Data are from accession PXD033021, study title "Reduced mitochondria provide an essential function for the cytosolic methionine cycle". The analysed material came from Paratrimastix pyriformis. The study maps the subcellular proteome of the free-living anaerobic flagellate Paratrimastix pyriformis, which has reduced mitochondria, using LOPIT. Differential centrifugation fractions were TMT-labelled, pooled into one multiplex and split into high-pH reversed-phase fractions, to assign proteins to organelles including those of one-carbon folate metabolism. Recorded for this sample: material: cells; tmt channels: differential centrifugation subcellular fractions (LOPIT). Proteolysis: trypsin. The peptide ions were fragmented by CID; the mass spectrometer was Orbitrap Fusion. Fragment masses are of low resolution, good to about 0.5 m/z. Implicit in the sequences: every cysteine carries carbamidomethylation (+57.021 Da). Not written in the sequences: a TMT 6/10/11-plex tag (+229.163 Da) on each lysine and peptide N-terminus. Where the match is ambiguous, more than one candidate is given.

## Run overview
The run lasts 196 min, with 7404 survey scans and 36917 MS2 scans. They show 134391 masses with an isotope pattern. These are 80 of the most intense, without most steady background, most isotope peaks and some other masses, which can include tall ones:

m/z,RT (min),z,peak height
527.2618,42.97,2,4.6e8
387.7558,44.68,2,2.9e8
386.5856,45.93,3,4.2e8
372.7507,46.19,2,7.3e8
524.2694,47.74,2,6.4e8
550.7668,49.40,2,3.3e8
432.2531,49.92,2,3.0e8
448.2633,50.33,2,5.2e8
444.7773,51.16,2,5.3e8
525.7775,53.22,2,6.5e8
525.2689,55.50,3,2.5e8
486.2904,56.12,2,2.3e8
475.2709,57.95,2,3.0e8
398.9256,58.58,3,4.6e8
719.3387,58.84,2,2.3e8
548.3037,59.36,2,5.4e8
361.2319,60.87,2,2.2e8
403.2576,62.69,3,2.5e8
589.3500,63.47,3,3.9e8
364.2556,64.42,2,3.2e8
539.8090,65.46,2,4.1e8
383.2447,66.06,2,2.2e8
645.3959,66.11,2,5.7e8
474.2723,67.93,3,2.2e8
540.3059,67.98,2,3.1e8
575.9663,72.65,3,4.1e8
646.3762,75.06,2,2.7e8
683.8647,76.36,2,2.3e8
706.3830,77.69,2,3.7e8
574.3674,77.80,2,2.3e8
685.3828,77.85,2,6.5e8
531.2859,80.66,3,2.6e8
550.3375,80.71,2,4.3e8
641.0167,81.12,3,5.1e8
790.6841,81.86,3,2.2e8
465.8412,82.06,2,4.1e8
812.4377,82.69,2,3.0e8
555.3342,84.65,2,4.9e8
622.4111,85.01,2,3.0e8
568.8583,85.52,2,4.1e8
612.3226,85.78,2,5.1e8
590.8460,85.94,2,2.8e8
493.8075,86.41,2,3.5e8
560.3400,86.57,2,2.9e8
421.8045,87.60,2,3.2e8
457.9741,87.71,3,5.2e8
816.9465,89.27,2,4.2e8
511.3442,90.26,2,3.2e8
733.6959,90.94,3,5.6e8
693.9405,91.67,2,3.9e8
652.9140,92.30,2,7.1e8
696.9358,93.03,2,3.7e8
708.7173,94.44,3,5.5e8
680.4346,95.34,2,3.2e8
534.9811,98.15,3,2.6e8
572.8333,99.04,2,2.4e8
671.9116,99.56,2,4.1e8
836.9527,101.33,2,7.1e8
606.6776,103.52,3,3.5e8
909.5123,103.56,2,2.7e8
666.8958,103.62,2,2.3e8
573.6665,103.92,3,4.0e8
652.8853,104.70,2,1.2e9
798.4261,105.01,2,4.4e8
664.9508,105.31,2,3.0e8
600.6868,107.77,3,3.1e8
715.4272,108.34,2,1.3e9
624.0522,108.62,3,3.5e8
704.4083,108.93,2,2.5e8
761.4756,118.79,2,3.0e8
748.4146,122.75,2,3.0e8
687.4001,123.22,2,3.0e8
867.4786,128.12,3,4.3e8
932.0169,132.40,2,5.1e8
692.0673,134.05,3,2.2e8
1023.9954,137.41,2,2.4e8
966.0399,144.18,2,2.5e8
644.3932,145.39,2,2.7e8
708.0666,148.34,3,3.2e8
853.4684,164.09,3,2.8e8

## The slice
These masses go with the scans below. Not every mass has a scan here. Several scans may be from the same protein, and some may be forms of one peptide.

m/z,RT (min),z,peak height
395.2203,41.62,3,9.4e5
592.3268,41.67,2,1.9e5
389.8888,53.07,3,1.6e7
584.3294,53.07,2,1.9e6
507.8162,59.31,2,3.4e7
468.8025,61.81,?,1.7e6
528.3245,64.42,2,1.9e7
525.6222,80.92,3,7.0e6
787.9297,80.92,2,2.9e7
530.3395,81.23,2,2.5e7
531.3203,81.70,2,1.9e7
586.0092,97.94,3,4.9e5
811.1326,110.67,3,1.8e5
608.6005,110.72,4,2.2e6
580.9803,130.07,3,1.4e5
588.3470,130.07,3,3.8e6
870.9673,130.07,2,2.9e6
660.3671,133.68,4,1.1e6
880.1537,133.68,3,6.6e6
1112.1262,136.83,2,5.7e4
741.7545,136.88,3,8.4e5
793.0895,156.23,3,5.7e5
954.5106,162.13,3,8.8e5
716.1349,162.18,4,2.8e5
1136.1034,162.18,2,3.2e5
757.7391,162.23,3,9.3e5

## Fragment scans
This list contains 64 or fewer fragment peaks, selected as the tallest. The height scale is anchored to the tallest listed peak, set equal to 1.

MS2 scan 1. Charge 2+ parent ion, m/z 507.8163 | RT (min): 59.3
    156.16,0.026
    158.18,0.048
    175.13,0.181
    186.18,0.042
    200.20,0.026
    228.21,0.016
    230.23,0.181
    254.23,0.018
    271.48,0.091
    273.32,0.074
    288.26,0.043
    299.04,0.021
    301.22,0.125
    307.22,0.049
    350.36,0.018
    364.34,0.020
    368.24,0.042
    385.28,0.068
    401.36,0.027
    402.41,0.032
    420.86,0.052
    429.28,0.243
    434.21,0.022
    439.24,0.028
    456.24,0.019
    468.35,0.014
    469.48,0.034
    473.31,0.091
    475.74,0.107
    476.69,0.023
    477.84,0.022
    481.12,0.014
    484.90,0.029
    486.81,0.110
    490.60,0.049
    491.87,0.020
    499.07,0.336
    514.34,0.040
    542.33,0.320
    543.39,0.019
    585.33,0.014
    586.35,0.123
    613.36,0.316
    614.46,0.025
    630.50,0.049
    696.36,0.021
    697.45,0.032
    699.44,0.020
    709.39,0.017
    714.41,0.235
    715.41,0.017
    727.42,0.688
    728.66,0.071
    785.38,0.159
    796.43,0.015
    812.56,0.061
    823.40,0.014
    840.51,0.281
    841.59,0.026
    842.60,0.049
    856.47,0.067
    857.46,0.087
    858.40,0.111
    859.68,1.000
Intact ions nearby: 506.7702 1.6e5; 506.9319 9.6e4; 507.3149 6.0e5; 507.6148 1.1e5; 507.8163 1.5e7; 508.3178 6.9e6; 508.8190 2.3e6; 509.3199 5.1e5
Proposed peptides:
- AQLANIR (99%)
Protein: T-complex protein 1 subunit gamma (PAPYR_254, A0ABQ8UV95)
Explained peaks: 158.18 (y1-NH3); 175.13 (y1); 273.32 (a1); 288.26 (y2); 301.22 (b1); 385.28 (y3-NH3); 401.36 (a2); 429.28 (b2); 473.31 (y4); 499.07 (precursor-H2O++); 514.34 (a3); 542.33 (b3); 543.39 (b3 isotope); 586.35 (y5); 613.36 (b4); 614.46 (b4 isotope); 696.36 (y6-H2O); 697.45 (y6-NH3); 699.44 (a5); 709.39 (b5-H2O); 714.41 (y6); 715.41 (y6 isotope); 727.42 (b5); 812.56 (a6); 840.51 (b6); 841.59 (b6 isotope)

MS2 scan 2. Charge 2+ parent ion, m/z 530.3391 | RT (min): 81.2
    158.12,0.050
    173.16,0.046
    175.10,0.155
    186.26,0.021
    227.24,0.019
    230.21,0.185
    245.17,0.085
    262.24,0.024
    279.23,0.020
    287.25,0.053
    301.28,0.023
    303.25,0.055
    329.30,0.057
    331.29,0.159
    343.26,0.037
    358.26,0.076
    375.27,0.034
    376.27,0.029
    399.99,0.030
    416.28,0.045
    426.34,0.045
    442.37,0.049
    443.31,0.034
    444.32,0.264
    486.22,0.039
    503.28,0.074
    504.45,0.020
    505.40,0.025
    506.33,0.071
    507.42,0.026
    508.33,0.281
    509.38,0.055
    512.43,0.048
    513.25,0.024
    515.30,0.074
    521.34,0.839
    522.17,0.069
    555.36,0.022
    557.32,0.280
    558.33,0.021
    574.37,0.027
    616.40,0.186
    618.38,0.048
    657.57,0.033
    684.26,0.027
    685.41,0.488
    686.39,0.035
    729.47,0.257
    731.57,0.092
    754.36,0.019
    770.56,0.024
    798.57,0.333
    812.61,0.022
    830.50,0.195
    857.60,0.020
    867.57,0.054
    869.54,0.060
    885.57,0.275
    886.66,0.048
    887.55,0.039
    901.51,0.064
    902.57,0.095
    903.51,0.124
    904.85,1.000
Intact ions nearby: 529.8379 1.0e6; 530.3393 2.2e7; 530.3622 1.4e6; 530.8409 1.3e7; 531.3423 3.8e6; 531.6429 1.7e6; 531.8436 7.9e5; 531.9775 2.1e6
Proposed peptides:
- TIIQLSR (99%)
Protein: T-complex protein 1 subunit gamma (PAPYR_254, A0ABQ8UV95)
Explained peaks: 158.12 (y1-NH3); 175.10 (y1); 245.17 (y2-NH3); 262.24 (y2); 303.25 (a1); 331.29 (b1); 358.26 (y3-NH3); 375.27 (y3); 416.28 (a2); 426.34 (b2-H2O); 444.32 (b2); 503.28 (y4); 504.45 (y4 isotope); 521.34 (precursor-H2O++); 557.32 (b3); 558.33 (b3 isotope); 616.40 (y5); 685.41 (b4); 686.39 (b4 isotope); 729.47 (y6); 770.56 (a5); 798.57 (b5); 857.60 (a6); 867.57 (b6-H2O); 885.57 (b6); 886.66 (b6 isotope)

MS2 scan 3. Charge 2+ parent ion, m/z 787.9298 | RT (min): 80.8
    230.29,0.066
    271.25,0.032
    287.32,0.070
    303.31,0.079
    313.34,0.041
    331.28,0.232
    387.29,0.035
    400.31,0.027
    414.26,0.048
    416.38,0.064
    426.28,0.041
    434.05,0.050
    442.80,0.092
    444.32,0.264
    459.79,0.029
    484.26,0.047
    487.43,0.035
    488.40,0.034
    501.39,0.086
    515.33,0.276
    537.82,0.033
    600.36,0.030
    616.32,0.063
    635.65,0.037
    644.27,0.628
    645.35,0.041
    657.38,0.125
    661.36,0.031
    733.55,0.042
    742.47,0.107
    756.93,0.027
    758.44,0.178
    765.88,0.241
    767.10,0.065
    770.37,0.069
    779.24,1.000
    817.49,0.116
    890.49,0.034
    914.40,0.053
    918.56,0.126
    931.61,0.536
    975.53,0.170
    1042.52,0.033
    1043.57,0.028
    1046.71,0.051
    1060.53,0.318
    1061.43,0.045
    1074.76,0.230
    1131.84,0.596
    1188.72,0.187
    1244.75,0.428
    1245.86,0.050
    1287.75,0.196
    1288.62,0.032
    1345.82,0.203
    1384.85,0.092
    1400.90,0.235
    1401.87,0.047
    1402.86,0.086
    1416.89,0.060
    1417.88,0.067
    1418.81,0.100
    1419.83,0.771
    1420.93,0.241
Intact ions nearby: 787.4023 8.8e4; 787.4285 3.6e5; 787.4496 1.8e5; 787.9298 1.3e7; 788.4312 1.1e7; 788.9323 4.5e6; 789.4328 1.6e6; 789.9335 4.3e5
Proposed peptides:
- TLAENCGVNVIR (99%)
Protein: T-complex protein 1 subunit gamma (PAPYR_254, A0ABQ8UV95)
Explained peaks: 271.25 (y2-NH3); 303.31 (a1); 331.28 (b1); 387.29 (y3); 416.38 (a2); 426.28 (b2-H2O); 444.32 (b2); 484.26 (y4-NH3); 487.43 (a3); 501.39 (y4); 515.33 (b3); 600.36 (y5); 616.32 (a4); 644.27 (b4); 645.35 (b4 isotope); 657.38 (y6); 758.44 (b5); 779.24 (precursor-H2O++); 817.49 (y7); 890.49 (a6); 914.40 (y8-NH3); 918.56 (b6); 931.61 (y8); 975.53 (b7); 1042.52 (y9-H2O); 1046.71 (a8); 1060.53 (y9); 1061.43 (y9 isotope); 1074.76 (b8); 1131.84 (y10); 1188.72 (b9); 1244.75 (y11); 1245.86 (y11 isotope); 1287.75 (b10); 1288.62 (b10 isotope); 1400.90 (b11); 1401.87 (b11 isotope)

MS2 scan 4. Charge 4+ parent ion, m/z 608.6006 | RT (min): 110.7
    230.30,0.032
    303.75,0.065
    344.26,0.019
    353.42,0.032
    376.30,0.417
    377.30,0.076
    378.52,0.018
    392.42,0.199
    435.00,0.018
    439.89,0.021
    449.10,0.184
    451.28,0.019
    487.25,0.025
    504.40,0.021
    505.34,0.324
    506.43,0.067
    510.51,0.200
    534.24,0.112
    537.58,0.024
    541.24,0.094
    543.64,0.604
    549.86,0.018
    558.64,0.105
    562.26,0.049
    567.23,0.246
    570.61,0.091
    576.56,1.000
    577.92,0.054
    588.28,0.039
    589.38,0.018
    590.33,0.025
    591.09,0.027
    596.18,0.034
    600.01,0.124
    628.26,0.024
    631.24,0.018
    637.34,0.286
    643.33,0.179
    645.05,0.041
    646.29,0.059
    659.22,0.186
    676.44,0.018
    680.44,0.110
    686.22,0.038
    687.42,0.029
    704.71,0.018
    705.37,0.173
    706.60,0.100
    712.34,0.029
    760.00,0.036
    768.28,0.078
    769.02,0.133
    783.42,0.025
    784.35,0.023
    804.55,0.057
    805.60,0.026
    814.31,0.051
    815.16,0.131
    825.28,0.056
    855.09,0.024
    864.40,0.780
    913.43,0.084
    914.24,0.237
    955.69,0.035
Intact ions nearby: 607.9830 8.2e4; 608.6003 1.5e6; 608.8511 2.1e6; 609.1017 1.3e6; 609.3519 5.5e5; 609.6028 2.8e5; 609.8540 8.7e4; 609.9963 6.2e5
Proposed peptides:
- AMVDHILAVHPDVVVTEK (99%)
Protein: T-complex protein 1 subunit gamma (PAPYR_254, A0ABQ8UV95)
Explained peaks: 303.75 (y3++); 376.30 (y1); 377.30 (y1 isotope); 392.42 (b5++); 449.10 (b6++); 487.25 (y2-H2O); 505.34 (y2); 506.43 (y2 isotope); 541.24 (b8++); 543.64 (b13+++); 558.64 (y8++); 576.56 (b14+++); 588.28 (y3-H2O); 589.38 (y3-H2O isotope); 643.33 (b16+++); 646.29 (b4); 659.22 (b10++); 705.37 (y4); 783.42 (b5); 804.55 (y5); 805.60 (y5 isotope); 825.28 (y13++); 864.40 (b14++); 913.43 (b15++)

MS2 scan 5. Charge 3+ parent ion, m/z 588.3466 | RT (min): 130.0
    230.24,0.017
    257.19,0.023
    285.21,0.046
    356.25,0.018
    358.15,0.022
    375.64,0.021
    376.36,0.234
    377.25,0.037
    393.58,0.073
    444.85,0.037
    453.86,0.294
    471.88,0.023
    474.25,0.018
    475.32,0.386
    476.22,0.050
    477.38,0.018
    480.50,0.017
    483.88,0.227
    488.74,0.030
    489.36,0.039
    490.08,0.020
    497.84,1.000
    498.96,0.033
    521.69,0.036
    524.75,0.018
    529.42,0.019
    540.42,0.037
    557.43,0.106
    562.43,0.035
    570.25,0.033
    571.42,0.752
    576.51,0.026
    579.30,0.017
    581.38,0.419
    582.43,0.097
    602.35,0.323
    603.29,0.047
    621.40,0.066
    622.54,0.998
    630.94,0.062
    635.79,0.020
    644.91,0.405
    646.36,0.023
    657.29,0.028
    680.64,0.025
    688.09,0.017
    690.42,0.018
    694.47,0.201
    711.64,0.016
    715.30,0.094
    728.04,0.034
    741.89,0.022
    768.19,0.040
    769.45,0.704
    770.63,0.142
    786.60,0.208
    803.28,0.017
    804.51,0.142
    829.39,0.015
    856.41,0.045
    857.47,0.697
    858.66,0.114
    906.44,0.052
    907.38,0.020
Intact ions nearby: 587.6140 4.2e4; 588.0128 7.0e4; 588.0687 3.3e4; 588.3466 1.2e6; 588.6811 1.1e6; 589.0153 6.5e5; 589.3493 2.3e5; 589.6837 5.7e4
Proposed peptides:
- GLSDLAAHFFVK (99%)
Protein: T-complex protein 1 subunit gamma (PAPYR_254, A0ABQ8UV95)
Explained peaks: 376.36 (y1); 377.25 (y1 isotope); 453.86 (y5++); 475.32 (y2); 476.22 (y2 isotope); 497.84 (b8++); 571.42 (b9++); 581.38 (y8++); 602.35 (b4); 603.29 (b4 isotope); 622.54 (y3); 644.91 (b10++); 694.47 (b11++); 715.30 (b5); 769.45 (y4); 770.63 (y4 isotope); 786.60 (b6); 857.47 (b7); 858.66 (b7 isotope); 906.44 (y5); 907.38 (y5 isotope)

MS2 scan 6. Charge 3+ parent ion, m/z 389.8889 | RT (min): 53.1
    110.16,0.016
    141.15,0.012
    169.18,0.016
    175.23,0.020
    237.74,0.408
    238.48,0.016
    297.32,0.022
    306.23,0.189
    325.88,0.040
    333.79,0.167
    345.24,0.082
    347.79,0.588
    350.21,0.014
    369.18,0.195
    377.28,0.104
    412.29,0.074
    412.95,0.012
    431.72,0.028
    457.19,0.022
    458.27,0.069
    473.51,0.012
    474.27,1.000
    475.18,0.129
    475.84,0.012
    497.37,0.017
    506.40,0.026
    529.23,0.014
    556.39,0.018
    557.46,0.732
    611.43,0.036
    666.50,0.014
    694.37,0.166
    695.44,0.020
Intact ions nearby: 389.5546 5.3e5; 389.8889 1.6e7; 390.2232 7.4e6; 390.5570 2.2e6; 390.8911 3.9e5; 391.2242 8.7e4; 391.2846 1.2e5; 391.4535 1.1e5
Proposed peptides:
- DIVHPAMR (99%)
Protein: T-complex protein 1 subunit gamma (PAPYR_254, A0ABQ8UV95)
Explained peaks: 110.16 (immonium H); 237.74 (y4++); 297.32 (y5-H2O++); 306.23 (y2); 345.24 (b1); 347.79 (b4++); 377.28 (y3); 412.29 (y7++); 431.72 (b6++); 457.19 (y4-NH3); 458.27 (b2); 474.27 (y4); 475.18 (y4 isotope); 557.46 (b3); 611.43 (y5); 694.37 (b4); 695.44 (b4 isotope)

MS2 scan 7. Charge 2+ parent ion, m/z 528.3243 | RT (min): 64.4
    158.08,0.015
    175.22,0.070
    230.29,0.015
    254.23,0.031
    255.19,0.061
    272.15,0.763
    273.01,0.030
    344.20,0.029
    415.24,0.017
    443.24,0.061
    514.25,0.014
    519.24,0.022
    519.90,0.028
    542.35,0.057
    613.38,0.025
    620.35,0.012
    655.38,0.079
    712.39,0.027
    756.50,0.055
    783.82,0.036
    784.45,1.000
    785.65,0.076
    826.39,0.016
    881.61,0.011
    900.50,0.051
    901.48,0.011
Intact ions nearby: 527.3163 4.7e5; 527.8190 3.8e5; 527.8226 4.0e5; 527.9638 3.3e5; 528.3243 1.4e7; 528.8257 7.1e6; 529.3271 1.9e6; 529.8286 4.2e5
Proposed peptides:
- NVVLEPR (99%)
Protein: T-complex protein 1 subunit gamma (PAPYR_254, A0ABQ8UV95)
Explained peaks: 158.08 (y1-NH3); 175.22 (y1); 254.23 (y2-H2O); 255.19 (y2-NH3); 272.15 (y2); 344.20 (b1); 415.24 (a2); 443.24 (b2); 519.24 (precursor-H2O++); 542.35 (b3); 613.38 (y5); 655.38 (b4); 712.39 (y6); 756.50 (a5); 784.45 (b5); 785.65 (b5 isotope)

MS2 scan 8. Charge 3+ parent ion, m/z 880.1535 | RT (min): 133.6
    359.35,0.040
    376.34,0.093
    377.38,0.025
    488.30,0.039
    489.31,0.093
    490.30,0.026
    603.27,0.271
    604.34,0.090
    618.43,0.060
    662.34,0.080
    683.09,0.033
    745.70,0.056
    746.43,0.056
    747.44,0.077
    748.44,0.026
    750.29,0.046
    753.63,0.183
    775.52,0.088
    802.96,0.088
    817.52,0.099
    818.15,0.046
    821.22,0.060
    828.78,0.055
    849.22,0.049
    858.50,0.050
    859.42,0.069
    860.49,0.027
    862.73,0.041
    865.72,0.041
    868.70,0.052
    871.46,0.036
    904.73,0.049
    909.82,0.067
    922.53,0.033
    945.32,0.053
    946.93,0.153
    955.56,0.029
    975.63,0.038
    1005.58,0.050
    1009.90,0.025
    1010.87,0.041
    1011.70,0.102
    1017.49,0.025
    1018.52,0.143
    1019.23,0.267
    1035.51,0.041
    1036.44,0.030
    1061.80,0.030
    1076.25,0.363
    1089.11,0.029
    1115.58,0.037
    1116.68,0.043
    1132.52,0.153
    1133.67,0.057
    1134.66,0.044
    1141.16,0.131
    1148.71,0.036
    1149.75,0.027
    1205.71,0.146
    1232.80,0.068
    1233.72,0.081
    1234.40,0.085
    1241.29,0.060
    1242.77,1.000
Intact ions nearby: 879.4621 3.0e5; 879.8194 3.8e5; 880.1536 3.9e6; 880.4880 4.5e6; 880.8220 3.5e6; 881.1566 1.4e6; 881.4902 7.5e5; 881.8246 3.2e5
Proposed peptides:
- EEDFATLLKQEEEEIK (99%)
Protein: T-complex protein 1 subunit gamma (PAPYR_254, A0ABQ8UV95)
Explained peaks: 376.34 (y1); 377.38 (y1 isotope); 488.30 (b2); 489.31 (y2); 490.30 (y2 isotope); 603.27 (b3); 604.34 (b3 isotope); 618.43 (y3); 747.44 (y4); 748.44 (y4 isotope); 750.29 (b4); 753.63 (b9++); 802.96 (y9++); 817.52 (b10++); 858.50 (y5-H2O); 922.53 (b6); 946.93 (b12++); 1005.58 (y6); 1017.49 (b7-H2O); 1018.52 (y13++ or b7-NH3); 1035.51 (b7); 1036.44 (b7 isotope); 1076.25 (y14++); 1115.58 (y7-H2O); 1148.71 (b8); 1149.75 (b8 isotope)

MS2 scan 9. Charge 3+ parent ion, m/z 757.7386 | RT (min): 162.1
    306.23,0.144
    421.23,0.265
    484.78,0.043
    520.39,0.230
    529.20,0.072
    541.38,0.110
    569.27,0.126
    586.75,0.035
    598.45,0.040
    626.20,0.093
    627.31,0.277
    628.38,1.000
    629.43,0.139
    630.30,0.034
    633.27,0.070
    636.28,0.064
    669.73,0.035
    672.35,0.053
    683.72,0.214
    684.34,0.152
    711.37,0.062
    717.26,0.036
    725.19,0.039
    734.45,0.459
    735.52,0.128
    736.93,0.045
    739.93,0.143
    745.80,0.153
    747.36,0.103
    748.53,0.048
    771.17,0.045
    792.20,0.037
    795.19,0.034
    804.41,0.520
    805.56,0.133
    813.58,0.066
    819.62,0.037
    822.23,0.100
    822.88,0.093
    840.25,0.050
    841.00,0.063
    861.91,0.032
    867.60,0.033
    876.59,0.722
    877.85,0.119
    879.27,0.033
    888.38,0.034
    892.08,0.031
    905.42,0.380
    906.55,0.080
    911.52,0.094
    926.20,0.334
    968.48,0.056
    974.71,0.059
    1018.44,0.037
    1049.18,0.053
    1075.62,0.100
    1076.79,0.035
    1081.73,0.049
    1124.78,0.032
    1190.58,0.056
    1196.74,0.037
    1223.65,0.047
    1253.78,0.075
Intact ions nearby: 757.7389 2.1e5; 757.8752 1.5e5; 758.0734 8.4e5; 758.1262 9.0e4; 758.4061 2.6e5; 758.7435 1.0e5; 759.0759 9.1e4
Proposed peptides:
- GELVPWGLDGLTGNIVDMR (99%)
Protein: T-complex protein 1 subunit gamma (PAPYR_254, A0ABQ8UV95)
Explained peaks: 306.23 (y2); 421.23 (y3); 520.39 (y4); 541.38 (b8++); 627.31 (b10++); 628.38 (b4); 629.43 (b4 isotope); 633.27 (y5); 683.72 (b11++); 734.45 (b12++); 747.36 (y6); 748.53 (y6 isotope); 804.41 (y7); 805.56 (y7 isotope); 822.23 (y15++); 867.60 (b15-H2O++); 876.59 (b15++); 888.38 (y8-NH3); 905.42 (y8); 906.55 (y8 isotope); 911.52 (b6); 926.20 (b16++); 968.48 (b7); 1018.44 (y9); 1049.18 (b18++); 1075.62 (y10); 1076.79 (y10 isotope); 1081.73 (b8); 1190.58 (y11); 1196.74 (b9); 1253.78 (b10)

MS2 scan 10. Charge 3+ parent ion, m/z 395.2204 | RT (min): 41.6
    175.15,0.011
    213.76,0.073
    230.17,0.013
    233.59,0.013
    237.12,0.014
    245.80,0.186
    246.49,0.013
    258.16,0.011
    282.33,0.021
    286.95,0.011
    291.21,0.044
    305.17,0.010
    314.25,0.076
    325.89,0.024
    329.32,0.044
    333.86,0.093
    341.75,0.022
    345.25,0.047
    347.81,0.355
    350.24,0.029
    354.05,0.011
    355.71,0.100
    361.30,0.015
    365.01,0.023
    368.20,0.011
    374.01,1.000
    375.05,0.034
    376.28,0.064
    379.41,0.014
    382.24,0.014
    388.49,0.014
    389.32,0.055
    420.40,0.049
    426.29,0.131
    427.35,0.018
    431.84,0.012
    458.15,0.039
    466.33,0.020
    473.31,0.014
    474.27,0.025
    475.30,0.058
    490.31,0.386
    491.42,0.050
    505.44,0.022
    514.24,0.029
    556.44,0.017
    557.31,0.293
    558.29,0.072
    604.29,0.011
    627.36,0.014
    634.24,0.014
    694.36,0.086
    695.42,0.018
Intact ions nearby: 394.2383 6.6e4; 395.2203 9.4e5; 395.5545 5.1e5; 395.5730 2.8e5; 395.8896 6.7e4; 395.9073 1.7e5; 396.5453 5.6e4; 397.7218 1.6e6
Against scan 6, this peptide measures about 15.99 Da heavier. Shared peaks include that scan's b1, b2, b3, b4 and b4++. Moved by the same mass, divided by the ion's charge: that scan's y4 to 490.31, y4++ to 245.80, y7++ to 420.40.
Proposed peptides:
- DIVHPAM[+15.9949]R (98%)
Protein: T-complex protein 1 subunit gamma (PAPYR_254, A0ABQ8UV95)
Explained peaks: 245.80 (y4++); 314.25 (y5++); 345.25 (b1); 347.81 (b4++); 420.40 (y7++); 458.15 (b2); 490.31 (y4); 491.42 (y4 isotope); 505.44 (b7++); 557.31 (b3); 558.29 (b3 isotope); 694.36 (b4); 695.42 (b4 isotope)

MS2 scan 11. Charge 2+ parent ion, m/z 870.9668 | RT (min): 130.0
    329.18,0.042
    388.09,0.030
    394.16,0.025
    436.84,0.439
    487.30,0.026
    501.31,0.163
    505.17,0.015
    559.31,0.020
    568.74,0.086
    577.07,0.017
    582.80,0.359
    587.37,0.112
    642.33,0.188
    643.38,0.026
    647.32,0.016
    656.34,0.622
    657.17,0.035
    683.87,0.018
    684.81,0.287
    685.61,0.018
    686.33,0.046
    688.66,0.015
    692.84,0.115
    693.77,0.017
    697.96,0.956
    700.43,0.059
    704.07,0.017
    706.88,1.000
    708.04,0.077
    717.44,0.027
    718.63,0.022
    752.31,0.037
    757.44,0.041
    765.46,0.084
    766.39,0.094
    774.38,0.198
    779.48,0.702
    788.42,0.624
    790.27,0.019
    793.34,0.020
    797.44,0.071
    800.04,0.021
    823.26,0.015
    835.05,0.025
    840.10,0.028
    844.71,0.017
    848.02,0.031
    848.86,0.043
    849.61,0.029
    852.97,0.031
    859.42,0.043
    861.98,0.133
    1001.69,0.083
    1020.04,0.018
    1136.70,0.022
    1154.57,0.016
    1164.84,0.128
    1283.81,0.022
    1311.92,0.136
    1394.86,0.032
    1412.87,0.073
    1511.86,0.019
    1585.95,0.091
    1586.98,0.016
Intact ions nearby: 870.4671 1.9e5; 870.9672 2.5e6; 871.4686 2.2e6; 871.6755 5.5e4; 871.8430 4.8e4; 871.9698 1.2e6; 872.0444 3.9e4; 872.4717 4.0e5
Proposed peptides:
- KIGDEYFTYF (99%)
Protein: T-complex protein 1 subunit gamma (PAPYR_254, A0ABQ8UV95)
Explained peaks: 329.18 (y2); 501.31 (b5++); 582.80 (b6++); 587.37 (b1); 656.34 (b7++); 700.43 (b2); 706.88 (b8++); 757.44 (b3); 788.42 (b9++); 861.98 (precursor-H2O++); 1001.69 (b5); 1164.84 (b6); 1283.81 (a7); 1311.92 (b7); 1394.86 (b8-H2O); 1412.87 (b8)

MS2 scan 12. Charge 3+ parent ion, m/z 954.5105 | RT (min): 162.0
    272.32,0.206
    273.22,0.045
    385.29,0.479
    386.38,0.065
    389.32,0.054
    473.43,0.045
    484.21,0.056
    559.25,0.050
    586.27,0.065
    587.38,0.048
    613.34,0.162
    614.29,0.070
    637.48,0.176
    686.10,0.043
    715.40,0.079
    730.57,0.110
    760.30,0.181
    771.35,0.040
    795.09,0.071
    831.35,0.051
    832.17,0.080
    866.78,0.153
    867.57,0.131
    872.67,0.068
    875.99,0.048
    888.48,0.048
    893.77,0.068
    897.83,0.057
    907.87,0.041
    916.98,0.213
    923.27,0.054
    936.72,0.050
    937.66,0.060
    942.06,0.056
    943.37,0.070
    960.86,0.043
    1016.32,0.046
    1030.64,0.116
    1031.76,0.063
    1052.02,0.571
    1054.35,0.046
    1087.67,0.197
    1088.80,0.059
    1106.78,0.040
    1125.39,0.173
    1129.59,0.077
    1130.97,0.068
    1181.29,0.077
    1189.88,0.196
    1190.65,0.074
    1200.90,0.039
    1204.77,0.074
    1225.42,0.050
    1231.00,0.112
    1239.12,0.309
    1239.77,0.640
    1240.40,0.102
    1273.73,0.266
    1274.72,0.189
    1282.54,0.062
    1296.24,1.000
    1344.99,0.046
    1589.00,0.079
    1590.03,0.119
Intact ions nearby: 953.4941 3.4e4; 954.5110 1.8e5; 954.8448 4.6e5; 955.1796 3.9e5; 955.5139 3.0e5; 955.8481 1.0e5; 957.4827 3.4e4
Proposed peptides:
- AATIQGTSQWPYQAVAQAFEVIPR (99%)
Protein: T-complex protein 1 subunit gamma (PAPYR_254, A0ABQ8UV95)
Explained peaks: 272.32 (y2); 385.29 (y3); 386.38 (y3 isotope); 473.43 (b3); 484.21 (y4); 586.27 (b4); 613.34 (y5); 614.29 (y5 isotope); 637.48 (b10++); 760.30 (y6); 771.35 (b6); 795.09 (y14++); 866.78 (b14++); 872.67 (b7); 1016.32 (b17++); 1030.64 (y9); 1031.76 (y9 isotope); 1052.02 (b18++); 1087.67 (b9); 1088.80 (b9 isotope); 1125.39 (b19++); 1189.88 (b20++); 1200.90 (y11); 1239.12 (b21++); 1273.73 (b10); 1274.72 (b10 isotope); 1589.00 (y14)

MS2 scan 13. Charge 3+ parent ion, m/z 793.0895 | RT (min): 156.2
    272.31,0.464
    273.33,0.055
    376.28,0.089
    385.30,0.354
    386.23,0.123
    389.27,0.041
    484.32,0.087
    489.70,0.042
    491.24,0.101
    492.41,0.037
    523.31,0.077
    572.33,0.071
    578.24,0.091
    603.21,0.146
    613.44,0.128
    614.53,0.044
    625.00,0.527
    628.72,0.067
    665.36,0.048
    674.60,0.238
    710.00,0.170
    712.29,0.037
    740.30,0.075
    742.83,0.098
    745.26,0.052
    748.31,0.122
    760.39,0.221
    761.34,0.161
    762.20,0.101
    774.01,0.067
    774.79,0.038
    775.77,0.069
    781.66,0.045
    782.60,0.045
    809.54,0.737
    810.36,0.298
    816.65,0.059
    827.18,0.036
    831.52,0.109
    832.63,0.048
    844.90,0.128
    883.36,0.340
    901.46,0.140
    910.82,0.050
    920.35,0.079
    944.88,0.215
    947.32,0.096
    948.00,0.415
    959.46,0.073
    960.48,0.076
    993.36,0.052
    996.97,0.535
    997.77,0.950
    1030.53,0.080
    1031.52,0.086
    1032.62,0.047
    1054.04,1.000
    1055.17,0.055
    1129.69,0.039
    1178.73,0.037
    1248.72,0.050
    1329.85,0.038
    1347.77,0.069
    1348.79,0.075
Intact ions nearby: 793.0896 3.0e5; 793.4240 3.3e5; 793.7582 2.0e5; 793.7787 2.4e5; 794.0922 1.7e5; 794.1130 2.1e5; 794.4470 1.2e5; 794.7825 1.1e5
Compared with scan 12, this peptide measures about 484.26 Da lighter. The peaks in common include that scan's y2, y3, y4, y5, y6 and y9. Moved by the same mass, divided by the ion's charge: scan 12's b9 to 603.21 (b4 here), b14++ to 625.00 (b9++ here), b17++ to 774.01 (b12++ here), b18++ to 809.54 (b13++ here), b19++ to 883.36 (b14++ here).
Proposed peptides:
- GTSQWPYQAVAQAFEVIPR (99%)
Protein: T-complex protein 1 subunit gamma (PAPYR_254, A0ABQ8UV95)
Explained peaks: 272.31 (y2); 385.30 (y3); 386.23 (y3 isotope); 484.32 (y4); 603.21 (b4); 613.44 (y5); 614.53 (y5 isotope); 625.00 (b9++); 674.60 (b10++); 710.00 (b11++); 760.39 (y6); 774.01 (b12++); 809.54 (b13++); 831.52 (y7); 832.63 (y7 isotope); 883.36 (b14++); 947.32 (b15++); 959.46 (y8); 996.97 (b16++); 1030.53 (y9); 1031.52 (b7-H2O); 1054.04 (b17++); 1129.69 (y10); 1248.72 (b9); 1347.77 (b10)

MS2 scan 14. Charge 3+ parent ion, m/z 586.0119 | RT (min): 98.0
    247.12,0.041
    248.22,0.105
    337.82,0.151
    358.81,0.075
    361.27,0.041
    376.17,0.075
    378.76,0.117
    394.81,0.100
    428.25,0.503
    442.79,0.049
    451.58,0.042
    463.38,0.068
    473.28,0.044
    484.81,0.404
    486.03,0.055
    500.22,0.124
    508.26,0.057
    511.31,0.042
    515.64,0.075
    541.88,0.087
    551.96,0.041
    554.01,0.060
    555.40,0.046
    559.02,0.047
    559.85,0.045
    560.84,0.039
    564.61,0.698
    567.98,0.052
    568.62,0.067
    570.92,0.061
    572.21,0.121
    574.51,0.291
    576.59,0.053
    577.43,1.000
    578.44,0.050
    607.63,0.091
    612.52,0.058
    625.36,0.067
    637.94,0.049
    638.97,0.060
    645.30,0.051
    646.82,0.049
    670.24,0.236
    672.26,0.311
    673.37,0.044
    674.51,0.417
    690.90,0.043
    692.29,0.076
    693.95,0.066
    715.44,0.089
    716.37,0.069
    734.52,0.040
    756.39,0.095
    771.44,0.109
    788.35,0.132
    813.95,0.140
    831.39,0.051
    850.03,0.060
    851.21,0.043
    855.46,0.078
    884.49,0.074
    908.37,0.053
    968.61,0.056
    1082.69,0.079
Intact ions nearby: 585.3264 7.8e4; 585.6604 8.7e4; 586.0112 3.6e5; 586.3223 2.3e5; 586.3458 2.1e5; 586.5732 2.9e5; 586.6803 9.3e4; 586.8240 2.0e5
Proposed peptides:
- APQVMVLNPNSK (99%)
Protein: T-complex protein 1 subunit gamma (PAPYR_254, A0ABQ8UV95)
Explained peaks: 337.82 (y4++); 376.17 (y1); 378.76 (b5++); 394.81 (y5++); 428.25 (b6++); 463.38 (y2); 484.81 (b7++); 508.26 (b3-H2O); 541.88 (b8++); 577.43 (y3); 578.44 (y3 isotope); 625.36 (b4); 674.51 (y4); 690.90 (b11++); 756.39 (b5); 771.44 (y5-NH3); 788.35 (y5); 855.46 (b6); 968.61 (b7); 1082.69 (b8)

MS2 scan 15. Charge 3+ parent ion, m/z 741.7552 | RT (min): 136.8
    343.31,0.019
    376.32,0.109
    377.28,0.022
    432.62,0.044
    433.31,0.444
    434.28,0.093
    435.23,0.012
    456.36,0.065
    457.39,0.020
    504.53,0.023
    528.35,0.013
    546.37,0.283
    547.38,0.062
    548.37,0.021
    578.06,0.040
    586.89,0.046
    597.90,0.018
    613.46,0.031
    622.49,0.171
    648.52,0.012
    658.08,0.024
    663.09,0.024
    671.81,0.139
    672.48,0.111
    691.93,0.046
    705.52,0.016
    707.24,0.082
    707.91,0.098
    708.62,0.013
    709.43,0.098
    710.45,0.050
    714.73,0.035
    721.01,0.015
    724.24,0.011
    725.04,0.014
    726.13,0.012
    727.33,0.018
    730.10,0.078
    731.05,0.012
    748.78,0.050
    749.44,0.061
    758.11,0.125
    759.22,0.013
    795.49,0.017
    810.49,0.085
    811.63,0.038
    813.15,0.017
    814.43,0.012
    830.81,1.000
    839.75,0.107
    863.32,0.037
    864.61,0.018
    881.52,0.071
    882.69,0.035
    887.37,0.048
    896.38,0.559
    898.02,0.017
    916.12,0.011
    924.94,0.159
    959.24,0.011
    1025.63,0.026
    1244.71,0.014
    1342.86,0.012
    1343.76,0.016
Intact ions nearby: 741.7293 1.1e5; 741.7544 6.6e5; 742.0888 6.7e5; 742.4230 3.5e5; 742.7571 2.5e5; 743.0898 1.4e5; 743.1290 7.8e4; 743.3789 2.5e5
Proposed peptides:
- LLPGGGATEM[+15.9949]AVATYLGK (99%)
Protein: T-complex protein 1 subunit gamma (PAPYR_254, A0ABQ8UV95)
Explained peaks: 376.32 (y1); 377.28 (y1 isotope); 433.31 (y2); 434.28 (y2 isotope); 456.36 (b2); 457.39 (b2 isotope); 504.53 (b9-H2O++); 546.37 (y3); 547.38 (y3 isotope); 586.89 (b10++); 613.46 (b11-H2O++); 622.49 (b11++); 663.09 (b12-H2O++); 671.81 (b12++); 707.24 (b13++); 709.43 (y4); 710.45 (y4 isotope); 758.11 (b14++); 810.49 (y5); 811.63 (y5 isotope); 830.81 (b15-H2O++); 839.75 (b15++); 881.52 (y6); 882.69 (y6 isotope); 896.38 (b16++); 924.94 (b17++); 1025.63 (b9)

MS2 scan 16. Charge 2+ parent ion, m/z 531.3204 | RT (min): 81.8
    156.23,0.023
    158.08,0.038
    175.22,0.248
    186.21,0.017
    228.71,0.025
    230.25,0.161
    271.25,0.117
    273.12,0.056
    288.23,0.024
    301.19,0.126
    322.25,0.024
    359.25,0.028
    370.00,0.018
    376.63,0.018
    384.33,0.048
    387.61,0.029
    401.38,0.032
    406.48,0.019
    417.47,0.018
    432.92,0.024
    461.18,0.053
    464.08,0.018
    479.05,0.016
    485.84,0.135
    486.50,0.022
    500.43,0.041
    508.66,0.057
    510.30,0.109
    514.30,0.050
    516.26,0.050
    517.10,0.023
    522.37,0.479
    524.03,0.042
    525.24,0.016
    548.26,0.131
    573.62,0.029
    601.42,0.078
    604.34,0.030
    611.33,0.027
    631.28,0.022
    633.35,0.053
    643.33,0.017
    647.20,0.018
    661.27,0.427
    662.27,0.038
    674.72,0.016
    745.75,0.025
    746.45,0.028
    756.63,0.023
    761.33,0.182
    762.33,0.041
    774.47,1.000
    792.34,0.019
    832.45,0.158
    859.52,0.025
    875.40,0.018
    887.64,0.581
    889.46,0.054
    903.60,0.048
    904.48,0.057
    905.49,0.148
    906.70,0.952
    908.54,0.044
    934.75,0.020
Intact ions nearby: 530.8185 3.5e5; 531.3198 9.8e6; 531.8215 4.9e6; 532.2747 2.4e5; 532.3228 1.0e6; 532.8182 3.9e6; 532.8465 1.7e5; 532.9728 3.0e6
Proposed peptides:
- ACSLLLR (50%)
- ACSIILR (50%)
Mass alone cannot separate the I and L versions.
Protein: T-complex protein 1 subunit gamma (PAPYR_254, A0ABQ8UV95)
Explained peaks (top candidate): 158.08 (y1-NH3); 175.22 (y1); 271.25 (y2-NH3); 273.12 (a1); 288.23 (y2); 301.19 (b1); 384.33 (y3-NH3); 401.38 (y3); 461.18 (b2); 514.30 (y4); 522.37 (precursor-H2O++); 548.26 (b3); 601.42 (y5); 633.35 (a4); 661.27 (b4); 662.27 (b4 isotope); 746.45 (a5); 761.33 (y6); 762.33 (y6 isotope); 774.47 (b5); 859.52 (a6); 887.64 (b6)

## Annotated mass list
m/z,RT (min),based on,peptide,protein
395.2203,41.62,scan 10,DIVHPAM[+15.9949]R,T-complex protein 1 subunit gamma (A0ABQ8UV95)
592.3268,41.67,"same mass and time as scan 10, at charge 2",DIVHPAM[+15.9949]R,T-complex protein 1 subunit gamma (A0ABQ8UV95)
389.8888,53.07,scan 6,DIVHPAMR,T-complex protein 1 subunit gamma (A0ABQ8UV95)
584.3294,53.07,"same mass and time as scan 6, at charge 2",DIVHPAMR,T-complex protein 1 subunit gamma (A0ABQ8UV95)
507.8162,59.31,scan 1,AQLANIR,T-complex protein 1 subunit gamma (A0ABQ8UV95)
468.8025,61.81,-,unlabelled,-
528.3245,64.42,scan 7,NVVLEPR,T-complex protein 1 subunit gamma (A0ABQ8UV95)
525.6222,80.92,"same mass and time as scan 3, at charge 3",TLAENCGVNVIR,T-complex protein 1 subunit gamma (A0ABQ8UV95)
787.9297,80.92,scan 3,TLAENCGVNVIR,T-complex protein 1 subunit gamma (A0ABQ8UV95)
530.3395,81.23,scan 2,TIIQLSR,T-complex protein 1 subunit gamma (A0ABQ8UV95)
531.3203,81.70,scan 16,ACSLLLR (I or L uncertain),T-complex protein 1 subunit gamma (A0ABQ8UV95)
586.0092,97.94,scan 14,APQVMVLNPNSK,T-complex protein 1 subunit gamma (A0ABQ8UV95)
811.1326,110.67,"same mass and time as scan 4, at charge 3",AMVDHILAVHPDVVVTEK,T-complex protein 1 subunit gamma (A0ABQ8UV95)
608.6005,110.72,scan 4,AMVDHILAVHPDVVVTEK,T-complex protein 1 subunit gamma (A0ABQ8UV95)
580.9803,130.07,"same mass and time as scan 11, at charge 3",KIGDEYFTYF,T-complex protein 1 subunit gamma (A0ABQ8UV95)
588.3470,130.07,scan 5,GLSDLAAHFFVK,T-complex protein 1 subunit gamma (A0ABQ8UV95)
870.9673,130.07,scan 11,KIGDEYFTYF,T-complex protein 1 subunit gamma (A0ABQ8UV95)
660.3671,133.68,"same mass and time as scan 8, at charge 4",EEDFATLLKQEEEEIK,T-complex protein 1 subunit gamma (A0ABQ8UV95)
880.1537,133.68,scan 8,EEDFATLLKQEEEEIK,T-complex protein 1 subunit gamma (A0ABQ8UV95)
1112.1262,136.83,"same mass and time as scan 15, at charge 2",LLPGGGATEM[+15.9949]AVATYLGK,T-complex protein 1 subunit gamma (A0ABQ8UV95)
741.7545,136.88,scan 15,LLPGGGATEM[+15.9949]AVATYLGK,T-complex protein 1 subunit gamma (A0ABQ8UV95)
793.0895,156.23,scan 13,GTSQWPYQAVAQAFEVIPR,T-complex protein 1 subunit gamma (A0ABQ8UV95)
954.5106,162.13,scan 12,AATIQGTSQWPYQAVAQAFEVIPR,T-complex protein 1 subunit gamma (A0ABQ8UV95)
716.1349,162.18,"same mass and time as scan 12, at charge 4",AATIQGTSQWPYQAVAQAFEVIPR,T-complex protein 1 subunit gamma (A0ABQ8UV95)
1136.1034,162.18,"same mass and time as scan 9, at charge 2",GELVPWGLDGLTGNIVDMR,T-complex protein 1 subunit gamma (A0ABQ8UV95)
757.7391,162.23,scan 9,GELVPWGLDGLTGNIVDMR,T-complex protein 1 subunit gamma (A0ABQ8UV95)

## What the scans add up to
- Scans 1, 2, 3, 4, 5, 6, 7, 8, 9, 10, 11, 12, 13, 14, 15 and 16: 15 peptides of T-complex protein 1 subunit gamma (PAPYR_254, A0ABQ8UV95). These scans cover residues 6-17, 24-30, 81-87, 234-241, 272-317, 365-374, 382-388, 411-435, 437-472 and 488-506 of its 564 residues.